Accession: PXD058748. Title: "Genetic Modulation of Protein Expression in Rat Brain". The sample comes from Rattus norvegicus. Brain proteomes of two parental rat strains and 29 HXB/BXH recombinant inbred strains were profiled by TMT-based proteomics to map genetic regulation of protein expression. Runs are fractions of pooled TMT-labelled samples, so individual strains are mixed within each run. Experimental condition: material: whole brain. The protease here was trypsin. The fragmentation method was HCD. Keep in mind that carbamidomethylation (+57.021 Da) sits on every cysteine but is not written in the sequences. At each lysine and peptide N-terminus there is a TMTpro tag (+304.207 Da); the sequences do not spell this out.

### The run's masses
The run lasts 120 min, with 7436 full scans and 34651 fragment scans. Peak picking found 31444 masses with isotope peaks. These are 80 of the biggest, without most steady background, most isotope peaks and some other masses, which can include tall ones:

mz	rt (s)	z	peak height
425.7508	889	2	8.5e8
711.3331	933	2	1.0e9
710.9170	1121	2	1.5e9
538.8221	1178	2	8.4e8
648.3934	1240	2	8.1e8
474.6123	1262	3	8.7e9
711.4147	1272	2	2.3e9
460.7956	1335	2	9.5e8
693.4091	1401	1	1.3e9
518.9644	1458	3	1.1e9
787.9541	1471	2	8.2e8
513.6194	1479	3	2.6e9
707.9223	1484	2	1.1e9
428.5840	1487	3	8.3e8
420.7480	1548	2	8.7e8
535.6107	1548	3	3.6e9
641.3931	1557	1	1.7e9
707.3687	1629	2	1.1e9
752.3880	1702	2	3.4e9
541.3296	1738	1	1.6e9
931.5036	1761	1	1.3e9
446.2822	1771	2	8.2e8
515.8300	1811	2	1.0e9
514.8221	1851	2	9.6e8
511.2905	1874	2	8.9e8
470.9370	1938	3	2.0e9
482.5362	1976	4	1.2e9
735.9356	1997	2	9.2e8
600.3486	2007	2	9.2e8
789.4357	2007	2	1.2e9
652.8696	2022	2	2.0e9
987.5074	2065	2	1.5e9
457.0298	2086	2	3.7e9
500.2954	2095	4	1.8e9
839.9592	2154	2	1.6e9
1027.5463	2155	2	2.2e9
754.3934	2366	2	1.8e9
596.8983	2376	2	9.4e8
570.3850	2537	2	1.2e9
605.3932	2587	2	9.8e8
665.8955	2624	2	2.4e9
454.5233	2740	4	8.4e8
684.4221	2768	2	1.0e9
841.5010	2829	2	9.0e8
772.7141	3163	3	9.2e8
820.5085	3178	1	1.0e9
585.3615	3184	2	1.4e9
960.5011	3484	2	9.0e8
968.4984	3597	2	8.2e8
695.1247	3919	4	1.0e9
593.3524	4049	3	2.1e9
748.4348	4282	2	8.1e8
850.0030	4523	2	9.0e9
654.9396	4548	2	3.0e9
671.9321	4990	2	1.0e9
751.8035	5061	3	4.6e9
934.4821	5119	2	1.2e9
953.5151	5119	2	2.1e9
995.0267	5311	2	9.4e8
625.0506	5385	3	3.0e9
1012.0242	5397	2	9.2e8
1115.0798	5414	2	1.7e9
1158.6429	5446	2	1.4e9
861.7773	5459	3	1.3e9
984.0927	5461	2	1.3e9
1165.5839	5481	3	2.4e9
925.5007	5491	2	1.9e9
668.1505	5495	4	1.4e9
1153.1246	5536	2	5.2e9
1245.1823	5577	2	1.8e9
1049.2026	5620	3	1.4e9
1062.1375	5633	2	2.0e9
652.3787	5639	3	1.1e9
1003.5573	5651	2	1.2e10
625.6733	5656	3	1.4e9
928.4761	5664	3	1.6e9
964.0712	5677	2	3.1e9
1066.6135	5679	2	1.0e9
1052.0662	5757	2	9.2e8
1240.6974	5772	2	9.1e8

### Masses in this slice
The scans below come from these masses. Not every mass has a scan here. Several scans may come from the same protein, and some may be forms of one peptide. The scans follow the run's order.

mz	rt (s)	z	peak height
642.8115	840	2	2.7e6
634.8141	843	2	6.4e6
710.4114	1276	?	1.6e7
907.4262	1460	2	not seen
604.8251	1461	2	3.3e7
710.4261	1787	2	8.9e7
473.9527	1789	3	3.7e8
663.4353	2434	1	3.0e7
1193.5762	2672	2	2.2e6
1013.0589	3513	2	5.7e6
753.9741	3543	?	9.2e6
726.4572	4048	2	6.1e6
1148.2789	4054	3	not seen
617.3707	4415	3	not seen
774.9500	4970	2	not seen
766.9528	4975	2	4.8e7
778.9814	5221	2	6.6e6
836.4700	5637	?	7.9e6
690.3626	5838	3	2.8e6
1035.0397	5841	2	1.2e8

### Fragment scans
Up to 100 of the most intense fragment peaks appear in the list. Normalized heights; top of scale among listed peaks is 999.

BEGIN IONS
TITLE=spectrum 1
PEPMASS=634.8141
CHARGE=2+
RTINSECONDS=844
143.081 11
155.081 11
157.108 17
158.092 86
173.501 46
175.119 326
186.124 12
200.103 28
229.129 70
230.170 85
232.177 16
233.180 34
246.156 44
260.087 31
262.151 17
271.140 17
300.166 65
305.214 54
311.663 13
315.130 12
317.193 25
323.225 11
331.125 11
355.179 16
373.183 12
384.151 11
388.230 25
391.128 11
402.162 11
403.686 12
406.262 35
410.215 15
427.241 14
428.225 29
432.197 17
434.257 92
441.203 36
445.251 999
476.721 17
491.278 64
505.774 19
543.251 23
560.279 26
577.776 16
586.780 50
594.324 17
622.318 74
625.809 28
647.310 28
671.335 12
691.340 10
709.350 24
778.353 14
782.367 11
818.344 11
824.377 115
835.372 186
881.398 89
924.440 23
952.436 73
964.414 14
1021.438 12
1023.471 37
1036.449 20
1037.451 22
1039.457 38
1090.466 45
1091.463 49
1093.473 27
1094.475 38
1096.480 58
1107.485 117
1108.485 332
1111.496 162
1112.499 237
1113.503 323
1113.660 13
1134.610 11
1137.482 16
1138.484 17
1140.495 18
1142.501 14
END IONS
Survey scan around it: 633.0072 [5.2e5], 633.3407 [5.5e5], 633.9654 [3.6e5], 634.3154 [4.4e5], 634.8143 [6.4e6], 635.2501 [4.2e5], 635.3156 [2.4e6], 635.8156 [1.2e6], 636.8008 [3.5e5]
Labelled peaks:
143.081	internal AA
157.108	y1-18
158.092	y1-17
175.119	y1
200.103	internal GAA
229.129	y2-17
246.156	y2
260.087	internal SDG
271.140	internal GAAA
300.166	y3-17
305.214	intact tag
315.130	internal DGAA
317.193	y3
331.125	internal SDGA
388.230	y4
391.128	internal GMSD
406.262	a1
428.225	y5-17
434.257	b1
445.251	y5
491.278	b2
543.251	y6-17
560.279	y6
594.324	a3
622.318	b3
625.809	precursor-18^2
647.310	y7
691.340	b4-18
709.350	b4
778.353	y8
818.344	y9-17
824.377	b5
835.372	y9
881.398	b6
924.440	a7
952.436	b7
1023.471	b8
Best hit: EGMSDGAAAR
Match probability: 0.99

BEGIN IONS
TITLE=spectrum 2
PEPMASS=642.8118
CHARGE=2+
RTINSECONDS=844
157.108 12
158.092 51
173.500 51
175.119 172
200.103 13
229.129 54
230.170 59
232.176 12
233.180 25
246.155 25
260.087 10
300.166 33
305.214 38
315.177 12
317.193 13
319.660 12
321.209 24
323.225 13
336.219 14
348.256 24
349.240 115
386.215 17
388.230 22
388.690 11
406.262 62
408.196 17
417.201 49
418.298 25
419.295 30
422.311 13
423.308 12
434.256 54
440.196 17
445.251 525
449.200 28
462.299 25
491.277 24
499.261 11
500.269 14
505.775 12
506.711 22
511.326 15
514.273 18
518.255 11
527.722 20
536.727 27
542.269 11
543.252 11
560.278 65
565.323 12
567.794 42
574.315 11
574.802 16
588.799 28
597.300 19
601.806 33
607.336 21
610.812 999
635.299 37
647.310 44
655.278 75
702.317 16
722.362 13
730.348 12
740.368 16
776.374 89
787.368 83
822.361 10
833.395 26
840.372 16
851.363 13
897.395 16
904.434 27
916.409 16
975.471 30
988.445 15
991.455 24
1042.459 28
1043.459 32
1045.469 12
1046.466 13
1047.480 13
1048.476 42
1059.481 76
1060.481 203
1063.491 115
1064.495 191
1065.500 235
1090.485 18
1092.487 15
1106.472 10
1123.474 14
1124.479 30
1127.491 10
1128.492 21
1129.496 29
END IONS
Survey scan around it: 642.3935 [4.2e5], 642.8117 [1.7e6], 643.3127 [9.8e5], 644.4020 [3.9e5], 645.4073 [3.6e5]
Compared with scan 1, the neutral mass is about 16.00 Da heavier. The peaks in common include that scan's b2, y1, y2, y3, y4, y5, y6 and y7. Shifted by that mass: that scan's b5 to 840.372, b6 to 897.395, y9 to 851.363.
Labelled peaks:
157.108	y1-18
158.092	y1-17
175.119	y1
200.103	internal GAA
229.129	y2-17
246.155	y2
260.087	internal SDG
300.166	y3-17
305.214	intact tag
317.193	y3
388.230	y4
406.262	a1
434.256	b1
445.251	y5
491.277	b2
542.269	y6-18
543.252	y6-17
560.278	y6
574.315	b3-64
610.812	precursor-64^2
647.310	y7
730.348	y8-64
776.374	b5-64
787.368	y9-64
822.361	b5-18
833.395	b6-64
840.372	b5
851.363	y9
897.395	b6
904.434	b7-64
975.471	b8-64
1092.487	b9-18
Best hit: EGM[Oxidation]SDGAAAR
Match probability: 0.99

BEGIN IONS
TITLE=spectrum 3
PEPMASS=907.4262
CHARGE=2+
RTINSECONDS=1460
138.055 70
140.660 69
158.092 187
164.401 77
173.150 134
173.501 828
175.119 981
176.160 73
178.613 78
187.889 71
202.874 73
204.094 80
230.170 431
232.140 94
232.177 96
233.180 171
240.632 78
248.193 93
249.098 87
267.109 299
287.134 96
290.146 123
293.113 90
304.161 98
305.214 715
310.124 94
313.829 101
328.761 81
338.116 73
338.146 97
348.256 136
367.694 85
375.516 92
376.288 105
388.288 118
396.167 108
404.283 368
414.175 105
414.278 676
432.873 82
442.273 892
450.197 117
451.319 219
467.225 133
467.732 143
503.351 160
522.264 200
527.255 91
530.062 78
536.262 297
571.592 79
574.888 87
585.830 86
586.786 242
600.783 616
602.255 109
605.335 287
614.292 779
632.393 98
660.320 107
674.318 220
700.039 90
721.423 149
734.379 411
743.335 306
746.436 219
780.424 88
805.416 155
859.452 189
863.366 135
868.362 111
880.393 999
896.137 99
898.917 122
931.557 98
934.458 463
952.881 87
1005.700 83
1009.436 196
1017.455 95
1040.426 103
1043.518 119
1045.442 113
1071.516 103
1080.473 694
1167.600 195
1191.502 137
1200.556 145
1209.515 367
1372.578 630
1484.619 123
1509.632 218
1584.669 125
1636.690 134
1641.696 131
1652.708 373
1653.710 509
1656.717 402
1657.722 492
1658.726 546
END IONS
Labelled peaks:
158.092	y1-17
175.119	y1
249.098	internal EH-18
267.109	internal EH
287.134	y2-17
293.113	internal YE
304.161	y2
305.214	intact tag
338.146	internal AEH
396.167	internal HEF-18
414.175	internal HEF
414.278	a1
442.273	b1
450.197	y3-17
467.225	y3
467.732	b5^2
527.255	b6-18^2
536.262	b6^2
600.783	b7^2
605.335	b2
614.292	y4
674.318	b8^2
734.379	b3
743.335	y5
805.416	b4
863.366	y6-17
880.393	y6
898.917	precursor-17^2
934.458	b5
1009.436	y7
1043.518	a6
1071.516	b6
1080.473	y8
1191.502	y9-18
1200.556	b7
1209.515	y9
1372.578	y10
Best hit: HYEAEHEFYER
Match probability: 0.99

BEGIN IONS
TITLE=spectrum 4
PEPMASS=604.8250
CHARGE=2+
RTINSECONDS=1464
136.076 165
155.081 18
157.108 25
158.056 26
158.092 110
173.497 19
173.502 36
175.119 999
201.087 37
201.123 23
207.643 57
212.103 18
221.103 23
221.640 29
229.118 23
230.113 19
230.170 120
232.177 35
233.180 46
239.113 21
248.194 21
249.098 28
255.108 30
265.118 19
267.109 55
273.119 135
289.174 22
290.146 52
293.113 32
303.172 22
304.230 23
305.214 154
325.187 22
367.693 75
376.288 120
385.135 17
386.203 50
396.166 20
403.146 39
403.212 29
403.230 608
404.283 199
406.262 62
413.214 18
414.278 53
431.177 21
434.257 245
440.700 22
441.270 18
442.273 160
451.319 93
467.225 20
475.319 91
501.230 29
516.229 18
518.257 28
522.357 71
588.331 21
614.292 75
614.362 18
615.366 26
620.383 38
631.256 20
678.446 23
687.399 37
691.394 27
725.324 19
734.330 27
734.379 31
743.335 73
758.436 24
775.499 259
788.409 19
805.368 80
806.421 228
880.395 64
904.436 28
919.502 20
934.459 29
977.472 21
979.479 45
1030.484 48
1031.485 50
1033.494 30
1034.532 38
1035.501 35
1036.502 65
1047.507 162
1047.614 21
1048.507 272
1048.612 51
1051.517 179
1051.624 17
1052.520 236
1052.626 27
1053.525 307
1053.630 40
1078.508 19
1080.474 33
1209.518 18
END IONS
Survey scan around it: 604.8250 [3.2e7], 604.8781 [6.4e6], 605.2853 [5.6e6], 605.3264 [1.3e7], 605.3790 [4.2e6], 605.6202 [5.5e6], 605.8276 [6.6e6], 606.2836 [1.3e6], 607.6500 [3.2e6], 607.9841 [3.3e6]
Labelled peaks:
157.108	y1-18
158.092	y1-17
175.119	y1
273.119	y2-17
290.146	y2
305.214	intact tag
376.288	a1
386.203	y3-17
403.146	internal AESD
403.230	y3
404.283	b1
431.177	internal SDLD
475.319	b2
501.230	y4-17
518.257	y4
691.394	b4
734.330	y6
788.409	b5-18
805.368	y7
806.421	b5
919.502	b6
1034.532	b7
Best hit: VAESDLDR
Match probability: 0.99
Looks chimeric with: HYEAEHEFYER/3 at m/z 605.29, with y3 467.225, y4 614.292, b3 734.379, y5 743.335, y6 880.395, b5 934.459, y8 1080.474, y9 1209.518

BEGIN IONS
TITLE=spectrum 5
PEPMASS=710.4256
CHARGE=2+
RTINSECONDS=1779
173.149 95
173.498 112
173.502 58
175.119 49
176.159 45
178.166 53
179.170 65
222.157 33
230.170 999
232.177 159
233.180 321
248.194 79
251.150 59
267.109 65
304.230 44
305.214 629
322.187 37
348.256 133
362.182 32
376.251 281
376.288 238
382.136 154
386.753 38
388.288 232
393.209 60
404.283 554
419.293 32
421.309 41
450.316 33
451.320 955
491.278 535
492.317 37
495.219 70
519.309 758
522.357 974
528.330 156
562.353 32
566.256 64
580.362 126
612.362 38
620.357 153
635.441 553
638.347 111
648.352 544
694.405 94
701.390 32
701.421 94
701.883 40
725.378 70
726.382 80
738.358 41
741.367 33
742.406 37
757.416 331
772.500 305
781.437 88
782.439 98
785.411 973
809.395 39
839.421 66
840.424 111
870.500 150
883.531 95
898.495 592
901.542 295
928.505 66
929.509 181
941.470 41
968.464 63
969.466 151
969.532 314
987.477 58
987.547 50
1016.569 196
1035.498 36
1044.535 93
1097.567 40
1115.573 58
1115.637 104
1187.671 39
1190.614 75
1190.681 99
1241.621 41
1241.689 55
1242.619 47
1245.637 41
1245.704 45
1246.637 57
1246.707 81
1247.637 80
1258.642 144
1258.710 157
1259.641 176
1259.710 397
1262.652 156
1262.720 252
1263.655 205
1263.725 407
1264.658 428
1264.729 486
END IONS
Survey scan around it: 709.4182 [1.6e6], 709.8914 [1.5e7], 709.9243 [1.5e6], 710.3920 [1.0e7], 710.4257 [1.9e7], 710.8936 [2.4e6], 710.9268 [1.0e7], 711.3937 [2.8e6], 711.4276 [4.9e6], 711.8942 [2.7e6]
Labelled peaks:
251.150	internal HL
267.109	internal EH
305.214	intact tag
322.187	internal HLA
376.288	a1
382.136	internal DEH
386.753	y4^2
393.209	b4^2
404.283	b1
451.320	y1
495.219	internal DEHL
519.309	b2
522.357	y2
620.357	a3
635.441	y3
648.352	b3
701.421	precursor-18^2
757.416	a4
772.500	y4
785.411	b4
870.500	a5
883.531	y5-18
898.495	b5
901.542	y5
969.532	b6
1016.569	y6
Best hit: VDEHLAK
Match probability: 0.99
Looks chimeric with: ADFSNEK/2 at m/z 709.89, with b2 491.278, y2 580.362, b3 638.347, y3 694.405, b4 725.378, y4 781.437, b5 839.421, y5 928.505, b6 968.464

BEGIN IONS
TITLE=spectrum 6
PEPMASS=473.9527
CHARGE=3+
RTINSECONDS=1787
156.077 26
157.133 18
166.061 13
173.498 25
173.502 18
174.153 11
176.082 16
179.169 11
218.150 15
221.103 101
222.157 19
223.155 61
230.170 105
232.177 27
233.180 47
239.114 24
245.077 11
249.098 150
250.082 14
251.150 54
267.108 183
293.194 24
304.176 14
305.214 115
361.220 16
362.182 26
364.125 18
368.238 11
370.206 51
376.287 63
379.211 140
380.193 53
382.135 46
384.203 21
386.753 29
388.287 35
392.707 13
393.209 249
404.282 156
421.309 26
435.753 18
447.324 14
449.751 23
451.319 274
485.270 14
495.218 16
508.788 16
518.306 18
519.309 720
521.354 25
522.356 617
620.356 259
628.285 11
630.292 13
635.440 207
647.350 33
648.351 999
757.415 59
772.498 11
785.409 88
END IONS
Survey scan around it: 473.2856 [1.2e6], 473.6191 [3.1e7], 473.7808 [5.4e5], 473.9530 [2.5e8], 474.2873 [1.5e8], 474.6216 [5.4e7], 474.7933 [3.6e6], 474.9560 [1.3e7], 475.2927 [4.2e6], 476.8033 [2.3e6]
The same neutral mass as scan 5, in a different charge state and at about the same time. Shared peaks include scan 5's b3, b4, b4^2, y1, y2, y3, y4 and y4^2.
Labelled peaks:
223.155	internal HL-28
239.114	internal EH-28
245.077	internal DE
249.098	internal EH-18
251.150	internal HL
267.108	internal EH
305.214	intact tag
362.182	internal EHL-18
364.125	internal DEH-18
376.287	a1
380.193	internal EHL
382.135	internal DEH
384.203	b4-18^2
386.753	y4^2
393.209	b4^2
404.282	b1
449.751	b5^2
451.319	y1
485.270	b6^2
495.218	internal DEHL
508.788	y6^2
519.309	b2
522.356	y2
620.356	a3
635.440	y3
648.351	b3
757.415	a4
772.498	y4
785.409	b4
Best hit: VDEHLAK
Match probability: 0.99

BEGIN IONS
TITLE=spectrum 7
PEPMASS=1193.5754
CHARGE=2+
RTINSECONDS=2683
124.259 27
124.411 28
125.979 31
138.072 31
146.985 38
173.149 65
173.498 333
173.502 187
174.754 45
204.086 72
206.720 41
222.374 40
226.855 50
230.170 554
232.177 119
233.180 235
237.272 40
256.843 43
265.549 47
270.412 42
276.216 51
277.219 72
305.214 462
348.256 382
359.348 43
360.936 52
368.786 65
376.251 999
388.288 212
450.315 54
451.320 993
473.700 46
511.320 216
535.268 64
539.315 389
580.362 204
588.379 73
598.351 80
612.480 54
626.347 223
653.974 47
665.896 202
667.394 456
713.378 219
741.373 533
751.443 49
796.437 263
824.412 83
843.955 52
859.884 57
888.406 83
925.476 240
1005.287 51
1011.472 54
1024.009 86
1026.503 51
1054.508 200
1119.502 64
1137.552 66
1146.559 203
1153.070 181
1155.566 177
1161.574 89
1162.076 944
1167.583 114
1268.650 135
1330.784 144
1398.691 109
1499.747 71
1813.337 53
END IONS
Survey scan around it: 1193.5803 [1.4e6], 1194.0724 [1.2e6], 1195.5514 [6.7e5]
Labelled peaks:
305.214	intact tag
348.256	a1
376.251	b1
451.320	y1
511.320	a2
539.315	b2
580.362	y2
598.351	a3
626.347	b3
667.394	y3
713.378	a4
741.373	b4
796.437	y4
824.412	b5-64
888.406	b5
925.476	y5
1137.552	y7-18
1155.566	y7
1161.574	precursor-64^2
1167.583	b8-64
1268.650	y8
Best hit: AYSDM[Oxidation]TELTEEESEK
Match probability: 0.99

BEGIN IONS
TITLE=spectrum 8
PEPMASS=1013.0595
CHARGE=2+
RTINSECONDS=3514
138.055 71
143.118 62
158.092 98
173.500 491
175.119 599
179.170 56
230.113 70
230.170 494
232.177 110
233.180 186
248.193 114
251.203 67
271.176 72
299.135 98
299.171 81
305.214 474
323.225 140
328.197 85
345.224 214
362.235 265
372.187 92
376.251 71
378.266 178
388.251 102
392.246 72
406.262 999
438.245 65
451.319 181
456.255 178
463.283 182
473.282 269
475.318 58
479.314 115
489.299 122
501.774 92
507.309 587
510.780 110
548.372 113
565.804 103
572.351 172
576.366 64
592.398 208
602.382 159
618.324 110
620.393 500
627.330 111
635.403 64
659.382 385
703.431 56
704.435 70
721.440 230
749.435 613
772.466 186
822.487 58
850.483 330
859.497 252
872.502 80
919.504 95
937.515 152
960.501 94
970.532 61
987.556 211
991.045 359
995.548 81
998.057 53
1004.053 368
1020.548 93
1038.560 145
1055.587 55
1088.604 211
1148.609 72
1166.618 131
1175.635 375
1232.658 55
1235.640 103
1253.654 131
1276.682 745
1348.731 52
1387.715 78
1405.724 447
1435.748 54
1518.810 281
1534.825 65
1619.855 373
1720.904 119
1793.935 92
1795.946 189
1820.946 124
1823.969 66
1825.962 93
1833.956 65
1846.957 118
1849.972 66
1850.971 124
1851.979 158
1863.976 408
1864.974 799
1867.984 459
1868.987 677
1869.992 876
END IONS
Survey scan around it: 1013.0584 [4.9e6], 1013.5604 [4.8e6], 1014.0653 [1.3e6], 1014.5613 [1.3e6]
Labelled peaks:
158.092	y1-17
175.119	y1
230.113	internal TQ
271.176	y2-17
299.171	internal QGI
305.214	intact tag
328.197	y3-17
345.224	y3
372.187	internal SVQG
378.266	a1
406.262	b1
456.255	y4-17
473.282	y4
479.314	a2
489.299	b2-18
507.309	b2
572.351	y5
592.398	a3
602.382	b3-18
620.393	b3
659.382	y6
721.440	a4
749.435	b4
772.466	y7
822.487	a5
850.483	b5
859.497	y8
919.504	b6-18
937.515	b6
970.532	y9-17
987.556	y9
1004.053	precursor-18^2
1020.548	b7-18
1038.560	b7
1088.604	y10
1148.609	b8-18
1166.618	b8
1175.635	y11
1235.640	b9-18
1253.654	b9
1276.682	y12
1348.731	b10-18
1387.715	y13-18
1405.724	y13
1435.748	b11-18
1518.810	y14
1534.825	b12-18
1619.855	y15
1720.904	b14-17
Best hit: TTLETSTQSISVQGIR
Match probability: 0.99

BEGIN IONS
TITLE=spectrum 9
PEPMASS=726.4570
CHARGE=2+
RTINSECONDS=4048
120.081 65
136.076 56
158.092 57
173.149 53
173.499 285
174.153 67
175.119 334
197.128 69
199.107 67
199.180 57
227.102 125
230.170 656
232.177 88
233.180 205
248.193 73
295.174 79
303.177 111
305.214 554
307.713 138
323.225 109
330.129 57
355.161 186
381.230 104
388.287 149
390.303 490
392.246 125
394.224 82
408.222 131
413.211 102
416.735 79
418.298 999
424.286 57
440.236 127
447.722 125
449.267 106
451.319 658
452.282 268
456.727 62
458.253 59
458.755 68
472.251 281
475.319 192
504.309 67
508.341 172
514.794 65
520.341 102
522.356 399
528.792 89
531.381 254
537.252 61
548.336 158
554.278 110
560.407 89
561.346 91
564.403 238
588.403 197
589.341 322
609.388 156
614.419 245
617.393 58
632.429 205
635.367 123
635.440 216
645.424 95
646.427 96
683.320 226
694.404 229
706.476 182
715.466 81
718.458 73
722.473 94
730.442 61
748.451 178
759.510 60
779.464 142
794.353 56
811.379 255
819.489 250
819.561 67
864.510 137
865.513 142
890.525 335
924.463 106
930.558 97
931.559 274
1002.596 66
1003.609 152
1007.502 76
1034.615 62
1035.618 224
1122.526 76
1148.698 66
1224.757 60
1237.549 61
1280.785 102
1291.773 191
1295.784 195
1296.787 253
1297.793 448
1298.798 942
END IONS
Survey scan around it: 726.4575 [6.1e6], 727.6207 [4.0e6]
Labelled peaks:
305.214	intact tag
390.303	a1
418.298	b1
451.319	y1
531.381	b2
560.407	a3
588.403	b3
645.424	b4
694.404	y4
864.510	y6
865.513	y6 iso1
1034.615	y8
Best hit: LIGGLGGEK
Match probability: 0.95

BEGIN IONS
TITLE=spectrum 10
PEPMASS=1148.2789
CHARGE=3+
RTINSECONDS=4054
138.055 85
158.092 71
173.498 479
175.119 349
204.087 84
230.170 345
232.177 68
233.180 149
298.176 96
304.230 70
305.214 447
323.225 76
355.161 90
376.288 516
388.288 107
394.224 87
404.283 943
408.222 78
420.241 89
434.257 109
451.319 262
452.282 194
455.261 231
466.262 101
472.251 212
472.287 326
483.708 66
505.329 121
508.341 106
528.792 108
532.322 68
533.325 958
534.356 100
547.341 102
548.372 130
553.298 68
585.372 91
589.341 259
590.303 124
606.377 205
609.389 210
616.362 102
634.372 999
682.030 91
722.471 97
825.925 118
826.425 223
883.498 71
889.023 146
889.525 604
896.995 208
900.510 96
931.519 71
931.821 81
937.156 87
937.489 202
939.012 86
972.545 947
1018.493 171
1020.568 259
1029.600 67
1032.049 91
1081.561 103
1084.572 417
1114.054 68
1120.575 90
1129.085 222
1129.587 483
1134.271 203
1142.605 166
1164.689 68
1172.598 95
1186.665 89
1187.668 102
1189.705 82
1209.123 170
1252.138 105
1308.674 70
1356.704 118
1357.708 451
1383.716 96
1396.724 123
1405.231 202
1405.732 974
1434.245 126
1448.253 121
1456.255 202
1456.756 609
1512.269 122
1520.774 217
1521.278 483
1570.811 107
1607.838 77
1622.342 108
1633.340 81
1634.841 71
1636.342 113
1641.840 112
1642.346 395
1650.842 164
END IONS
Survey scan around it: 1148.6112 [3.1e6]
Labelled peaks:
158.092	y1-17
175.119	y1
298.176	internal PLS
305.214	intact tag
376.288	a1
404.283	b1
434.257	y8-18^2
455.261	y4-17
466.262	internal PPLSA
472.287	y4
505.329	a2
533.325	b2
553.298	internal PPLSAS
585.372	y5
606.377	a3
616.362	b3-18
634.372	b3
825.925	y17^2
826.425	y17^2 iso1
896.995	b14^2
937.156	y28^3
937.489	y28^3 iso1
972.545	y9
1120.575	y22-17^2
1129.085	y22^2
1129.587	y22^2 iso1
1142.605	precursor-17^3
1172.598	y23^2
1186.665	b9
1187.668	b9 iso1
1356.704	y27^2
1396.724	y28-17^2
1405.231	y28^2
1650.842	y17
Best hit: VETPPLSASPPQQRPPGPGTGDSAQTLPSLR
Match probability: 0.90

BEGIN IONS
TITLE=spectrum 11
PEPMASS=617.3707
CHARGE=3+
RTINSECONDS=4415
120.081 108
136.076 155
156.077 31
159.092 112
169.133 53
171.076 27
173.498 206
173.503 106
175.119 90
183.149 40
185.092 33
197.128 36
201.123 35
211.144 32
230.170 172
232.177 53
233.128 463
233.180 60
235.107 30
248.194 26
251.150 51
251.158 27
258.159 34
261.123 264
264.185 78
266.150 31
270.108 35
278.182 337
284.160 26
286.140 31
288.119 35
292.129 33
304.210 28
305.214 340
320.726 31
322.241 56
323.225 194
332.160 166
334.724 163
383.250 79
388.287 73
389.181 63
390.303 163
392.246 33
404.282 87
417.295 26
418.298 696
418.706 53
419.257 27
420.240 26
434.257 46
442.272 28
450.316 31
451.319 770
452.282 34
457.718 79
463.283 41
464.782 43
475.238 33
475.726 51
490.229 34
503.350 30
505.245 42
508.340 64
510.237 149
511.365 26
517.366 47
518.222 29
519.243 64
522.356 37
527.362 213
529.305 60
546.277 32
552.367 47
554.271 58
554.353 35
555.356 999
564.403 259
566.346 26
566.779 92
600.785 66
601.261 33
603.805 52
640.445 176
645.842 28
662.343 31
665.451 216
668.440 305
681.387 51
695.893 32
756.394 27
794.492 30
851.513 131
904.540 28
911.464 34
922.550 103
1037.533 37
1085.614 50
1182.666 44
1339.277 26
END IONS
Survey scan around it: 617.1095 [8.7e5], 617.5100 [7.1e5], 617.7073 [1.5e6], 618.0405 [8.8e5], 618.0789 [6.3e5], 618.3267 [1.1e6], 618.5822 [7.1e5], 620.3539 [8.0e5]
Labelled peaks:
136.076	immonium Y
183.149	internal IP-28
211.144	internal IP
233.128	internal PY-28
235.107	internal YA
251.150	internal HI
261.123	internal PY
270.108	internal GET-18
278.182	b2^2
288.119	internal GET
292.129	internal YAG
305.214	intact tag
332.160	internal PYA
334.724	b3^2
383.250	b4^2
389.181	internal PYAG
390.303	a1
418.298	b1
451.319	y1
464.782	b5^2
518.222	internal PYAGE
527.362	a2
555.356	b2
564.403	y2
640.445	a3
665.451	y3
668.440	b3
794.492	y4
851.513	y5
904.540	y6-18
922.550	y6
1085.614	y7
1182.666	y8
Best hit: LHIPYAGETLK
Match probability: 0.99

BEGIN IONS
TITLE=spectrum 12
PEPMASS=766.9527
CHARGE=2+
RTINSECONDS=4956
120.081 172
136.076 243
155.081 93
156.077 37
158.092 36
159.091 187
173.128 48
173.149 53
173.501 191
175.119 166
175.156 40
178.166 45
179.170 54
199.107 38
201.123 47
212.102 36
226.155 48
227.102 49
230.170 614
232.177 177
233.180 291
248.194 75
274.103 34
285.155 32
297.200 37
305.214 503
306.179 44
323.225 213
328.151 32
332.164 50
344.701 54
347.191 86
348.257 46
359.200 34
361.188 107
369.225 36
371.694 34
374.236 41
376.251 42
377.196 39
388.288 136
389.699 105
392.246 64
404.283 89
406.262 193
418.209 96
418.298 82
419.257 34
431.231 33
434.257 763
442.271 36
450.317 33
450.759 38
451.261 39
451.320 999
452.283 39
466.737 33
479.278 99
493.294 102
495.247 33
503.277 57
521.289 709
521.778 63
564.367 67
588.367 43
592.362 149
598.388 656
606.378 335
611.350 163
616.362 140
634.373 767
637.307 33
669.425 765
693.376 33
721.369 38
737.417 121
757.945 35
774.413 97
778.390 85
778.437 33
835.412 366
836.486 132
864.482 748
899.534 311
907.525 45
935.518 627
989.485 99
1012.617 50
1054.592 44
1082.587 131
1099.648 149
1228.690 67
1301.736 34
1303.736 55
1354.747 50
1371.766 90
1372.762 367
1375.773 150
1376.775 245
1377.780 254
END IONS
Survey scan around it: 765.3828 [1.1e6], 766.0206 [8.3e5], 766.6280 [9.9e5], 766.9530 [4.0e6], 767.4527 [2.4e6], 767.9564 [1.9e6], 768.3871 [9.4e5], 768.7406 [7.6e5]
Labelled peaks:
120.081	immonium F
173.128	internal SI-28
201.123	internal SI
305.214	intact tag
332.164	internal SIM
406.262	a1
431.231	internal SIMV
434.257	b1
451.320	y1
493.294	a2
503.277	b2-18
521.289	b2
598.388	y2
606.378	a3
616.362	b3-18
634.373	b3
669.425	y3
757.945	precursor-18^2
836.486	a5
864.482	b5
899.534	y5
907.525	a6
935.518	b6
1012.617	y6
1054.592	a7
1082.587	b7
1099.648	y7
Best hit: ESIMVAFK
Match probability: 0.98

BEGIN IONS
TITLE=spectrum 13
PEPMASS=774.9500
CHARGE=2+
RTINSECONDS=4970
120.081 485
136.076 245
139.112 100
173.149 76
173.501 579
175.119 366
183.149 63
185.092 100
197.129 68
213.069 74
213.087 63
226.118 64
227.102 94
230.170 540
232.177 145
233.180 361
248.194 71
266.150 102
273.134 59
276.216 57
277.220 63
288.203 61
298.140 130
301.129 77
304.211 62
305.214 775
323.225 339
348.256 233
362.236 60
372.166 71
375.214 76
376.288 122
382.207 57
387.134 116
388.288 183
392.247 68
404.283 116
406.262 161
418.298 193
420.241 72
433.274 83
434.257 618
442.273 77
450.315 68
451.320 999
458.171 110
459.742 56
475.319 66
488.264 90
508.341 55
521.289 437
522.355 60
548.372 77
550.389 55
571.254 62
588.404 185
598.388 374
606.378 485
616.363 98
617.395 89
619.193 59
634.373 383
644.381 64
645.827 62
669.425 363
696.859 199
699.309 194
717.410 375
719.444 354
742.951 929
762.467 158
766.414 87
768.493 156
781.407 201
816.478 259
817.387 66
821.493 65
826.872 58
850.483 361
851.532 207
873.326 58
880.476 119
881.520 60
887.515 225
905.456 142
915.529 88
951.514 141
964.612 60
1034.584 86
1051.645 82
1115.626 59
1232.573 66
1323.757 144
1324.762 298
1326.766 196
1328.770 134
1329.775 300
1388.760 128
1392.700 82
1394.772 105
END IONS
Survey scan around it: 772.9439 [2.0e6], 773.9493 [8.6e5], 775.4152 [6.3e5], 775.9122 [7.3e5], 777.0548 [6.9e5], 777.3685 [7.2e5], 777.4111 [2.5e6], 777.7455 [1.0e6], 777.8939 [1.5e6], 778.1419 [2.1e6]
Relative to scan 12, the neutral mass is about 15.99 Da heavier. Shared peaks include that scan's b1, b2, b3, y1, y2 and y3. Shifted by that mass: that scan's b5 to 880.476, b6 to 951.514, y5 to 915.529.
Labelled peaks:
120.081	immonium F
305.214	intact tag
406.262	a1
434.257	b1
451.320	y1
521.289	b2
598.388	y2
606.378	a3
616.363	b3-18
634.373	b3
669.425	y3
717.410	b4-64
742.951	precursor-64^2
768.493	y4
781.407	b4
816.478	b5-64
851.532	y5-64
880.476	b5
887.515	b6-64
915.529	y5
951.514	b6
964.612	y6-64
1034.584	b7-64
1051.645	y7-64
Best hit: ESIM[Oxidation]VAFK
Match probability: 0.99

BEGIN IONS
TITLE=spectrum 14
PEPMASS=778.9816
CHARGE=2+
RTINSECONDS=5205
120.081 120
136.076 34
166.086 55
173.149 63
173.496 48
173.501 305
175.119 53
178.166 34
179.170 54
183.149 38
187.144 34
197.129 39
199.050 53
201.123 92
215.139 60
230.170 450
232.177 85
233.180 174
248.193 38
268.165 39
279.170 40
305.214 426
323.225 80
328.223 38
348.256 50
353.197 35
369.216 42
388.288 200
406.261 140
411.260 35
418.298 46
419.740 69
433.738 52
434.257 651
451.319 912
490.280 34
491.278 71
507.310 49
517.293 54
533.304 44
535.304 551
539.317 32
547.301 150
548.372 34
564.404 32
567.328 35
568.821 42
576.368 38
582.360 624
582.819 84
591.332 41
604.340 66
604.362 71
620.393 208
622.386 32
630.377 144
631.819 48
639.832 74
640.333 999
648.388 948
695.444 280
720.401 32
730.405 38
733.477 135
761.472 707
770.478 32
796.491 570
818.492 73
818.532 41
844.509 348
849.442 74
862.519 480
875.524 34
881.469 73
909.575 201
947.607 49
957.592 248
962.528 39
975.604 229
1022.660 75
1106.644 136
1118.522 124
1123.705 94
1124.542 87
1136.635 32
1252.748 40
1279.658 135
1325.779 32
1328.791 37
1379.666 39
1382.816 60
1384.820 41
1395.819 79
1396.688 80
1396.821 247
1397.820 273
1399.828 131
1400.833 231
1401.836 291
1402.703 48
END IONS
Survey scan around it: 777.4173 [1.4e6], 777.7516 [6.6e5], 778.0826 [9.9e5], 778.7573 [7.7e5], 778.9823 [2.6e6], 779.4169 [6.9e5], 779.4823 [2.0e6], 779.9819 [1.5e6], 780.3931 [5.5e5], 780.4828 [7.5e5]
Labelled peaks:
187.144	internal TL-28
197.129	internal TL-18
215.139	internal TL
305.214	intact tag
328.223	internal TLI
406.261	a1
434.257	b1
451.319	y1
507.310	a2
517.293	b2-18
535.304	b2
582.360	y2
620.393	a3
630.377	b3-18
648.388	b3
695.444	y3
733.477	a4
761.472	b4
796.491	y4
844.509	b5-18
862.519	b5
909.575	y5
947.607	a6
957.592	b6-18
975.604	b6
1022.660	y6
1106.644	b7
1123.705	y7
Best hit: ETLITIMK
Match probability: 0.99

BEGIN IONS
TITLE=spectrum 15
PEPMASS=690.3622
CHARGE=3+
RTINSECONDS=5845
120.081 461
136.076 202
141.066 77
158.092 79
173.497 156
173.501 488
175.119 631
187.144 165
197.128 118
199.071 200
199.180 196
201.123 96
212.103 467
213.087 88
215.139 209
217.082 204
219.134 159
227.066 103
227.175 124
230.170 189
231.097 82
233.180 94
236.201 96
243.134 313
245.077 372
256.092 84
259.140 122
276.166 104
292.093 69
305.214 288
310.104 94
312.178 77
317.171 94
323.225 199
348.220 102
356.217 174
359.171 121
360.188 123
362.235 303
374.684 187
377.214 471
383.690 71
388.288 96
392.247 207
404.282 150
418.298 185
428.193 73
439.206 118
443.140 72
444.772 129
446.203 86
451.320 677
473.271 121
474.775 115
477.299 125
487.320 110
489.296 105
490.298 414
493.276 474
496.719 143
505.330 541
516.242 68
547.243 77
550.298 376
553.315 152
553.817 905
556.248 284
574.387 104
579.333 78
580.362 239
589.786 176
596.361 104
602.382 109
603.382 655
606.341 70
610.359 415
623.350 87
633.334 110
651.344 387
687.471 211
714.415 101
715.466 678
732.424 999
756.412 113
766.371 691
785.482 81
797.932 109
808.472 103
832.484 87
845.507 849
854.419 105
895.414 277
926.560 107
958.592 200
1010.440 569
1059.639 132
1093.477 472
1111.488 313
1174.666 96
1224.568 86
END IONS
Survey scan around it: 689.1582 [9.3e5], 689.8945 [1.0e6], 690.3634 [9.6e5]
Labelled peaks:
158.092	y1-17
175.119	y1
187.144	internal TL-28
197.128	internal TL-18
199.071	internal TD-18
199.180	internal LI-28
215.139	internal TL
217.082	internal TD
227.066	internal DE-18
227.175	internal LI
243.134	internal IE
245.077	internal DE
259.140	y2-17
276.166	y2
305.214	intact tag
356.217	internal LIE
360.188	y3-17
362.235	b1
377.214	y3
473.271	y4-17
490.298	y4
493.276	b2
550.298	b3
603.382	y5
623.350	a4
633.334	b4-18
651.344	b4
714.415	y6-18
732.424	y6
766.371	b5
845.507	y7
854.419	y15^2
895.414	b6
958.592	y8
1010.440	b7
1059.639	y9
1093.477	b8-18
1111.488	b8
1174.666	y10
1224.568	b9
Best hit: GMGTDEDTLIEILTTR
Match probability: 0.99

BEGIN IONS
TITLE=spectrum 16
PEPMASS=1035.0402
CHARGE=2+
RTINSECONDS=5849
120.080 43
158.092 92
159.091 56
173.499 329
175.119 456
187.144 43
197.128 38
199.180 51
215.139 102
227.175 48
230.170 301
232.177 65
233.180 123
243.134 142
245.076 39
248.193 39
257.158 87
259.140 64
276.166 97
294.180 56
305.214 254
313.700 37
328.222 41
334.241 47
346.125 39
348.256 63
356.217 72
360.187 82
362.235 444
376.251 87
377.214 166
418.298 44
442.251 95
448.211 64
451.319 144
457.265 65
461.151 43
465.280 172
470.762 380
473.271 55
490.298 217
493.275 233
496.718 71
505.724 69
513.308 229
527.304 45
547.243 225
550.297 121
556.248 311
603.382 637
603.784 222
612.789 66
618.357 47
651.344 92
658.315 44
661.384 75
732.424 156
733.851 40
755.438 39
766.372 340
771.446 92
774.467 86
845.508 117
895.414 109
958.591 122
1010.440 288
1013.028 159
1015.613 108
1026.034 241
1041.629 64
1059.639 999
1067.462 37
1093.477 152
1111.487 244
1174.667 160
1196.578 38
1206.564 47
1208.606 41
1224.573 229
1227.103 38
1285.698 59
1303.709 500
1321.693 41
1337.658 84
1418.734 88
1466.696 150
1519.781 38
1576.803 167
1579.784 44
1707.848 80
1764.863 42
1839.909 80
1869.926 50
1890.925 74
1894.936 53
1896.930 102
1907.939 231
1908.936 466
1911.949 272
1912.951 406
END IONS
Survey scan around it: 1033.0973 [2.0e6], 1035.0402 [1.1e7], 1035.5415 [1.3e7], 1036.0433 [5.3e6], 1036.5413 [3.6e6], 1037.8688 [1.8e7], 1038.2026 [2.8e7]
The same neutral mass as scan 15, at another charge and at about the same time. Shared peaks include that scan's y3, y4, y5, y6, y7, y8, y9 and y10.
Labelled peaks:
158.092	y1-17
175.119	y1
187.144	internal TL-28
197.128	internal TL-18
199.180	internal LI-28
215.139	internal TL
227.175	internal LI
243.134	internal IE
245.076	internal DE
259.140	y2-17
276.166	y2
305.214	intact tag
328.222	internal TLI
334.241	a1
346.125	internal TDE
356.217	internal LIE
360.187	y3-17
362.235	b1
377.214	y3
457.265	internal TLIE
461.151	internal TDED
465.280	a2
473.271	y4-17
490.298	y4
493.275	b2
550.297	b3
603.382	y5
651.344	b4
732.424	y6
766.372	b5
845.508	y7
895.414	b6
958.591	y8
1010.440	b7
1026.034	precursor-18^2
1041.629	y9-18
1059.639	y9
1093.477	b8-18
1111.487	b8
1174.667	y10
1196.578	a9
1206.564	b9-18
1224.573	b9
1285.698	y11-18
1303.709	y11
1337.658	b10
1418.734	y12
1466.696	b11
1519.781	y13
1576.803	y14
1579.784	b12
1707.848	y15
Best hit: GMGTDEDTLIEILTTR
Match probability: 0.99

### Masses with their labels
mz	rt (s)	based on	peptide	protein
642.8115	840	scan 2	EGM[Oxidation]SDGAAAR	Aqp4
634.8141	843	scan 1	EGMSDGAAAR	Aqp4
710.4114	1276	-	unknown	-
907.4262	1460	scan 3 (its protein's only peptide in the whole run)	HYEAEHEFYER	Epm2aip1 (rests on one peptide)
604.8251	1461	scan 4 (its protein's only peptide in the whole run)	VAESDLDR	Elmod2 (rests on one peptide)
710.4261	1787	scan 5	VDEHLAK	Anxa3
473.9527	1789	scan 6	VDEHLAK	Anxa3
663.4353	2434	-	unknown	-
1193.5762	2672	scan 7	AYSDM[Oxidation]TELTEEESEK	Rmdn3
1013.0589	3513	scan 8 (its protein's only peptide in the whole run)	TTLETSTQSISVQGIR	Smchd1 (rests on one peptide)
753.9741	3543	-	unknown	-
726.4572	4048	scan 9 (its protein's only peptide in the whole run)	LIGGLGGEK	Dnah7 (rests on one peptide)
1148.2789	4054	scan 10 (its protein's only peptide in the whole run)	VETPPLSASPPQQRPPGPGTGDSAQTLPSLR	Tsc22d4 (rests on one peptide)
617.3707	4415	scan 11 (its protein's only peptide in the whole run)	LHIPYAGETLK	Babam2 (rests on one peptide)
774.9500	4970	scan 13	ESIM[Oxidation]VAFK	Aqp4
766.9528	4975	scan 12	ESIMVAFK	Aqp4
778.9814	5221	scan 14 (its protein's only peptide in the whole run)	ETLITIMK	Scg3 (rests on one peptide)
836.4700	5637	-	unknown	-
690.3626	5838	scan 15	GMGTDEDTLIEILTTR	Anxa3
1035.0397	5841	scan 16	GMGTDEDTLIEILTTR	Anxa3

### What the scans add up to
- Scans 1, 2, 12 and 13: 2 peptides of Aquaporin-4 (Aqp4, A0A0G2K336). These scans cover residues 40-49 and 61-68 of its 374 residues.
- Scans 5, 6, 15 and 16: 2 peptides of Annexin A3 (Anxa3, P14669). These scans cover residues 106-121 and 171-177 of its 324 residues.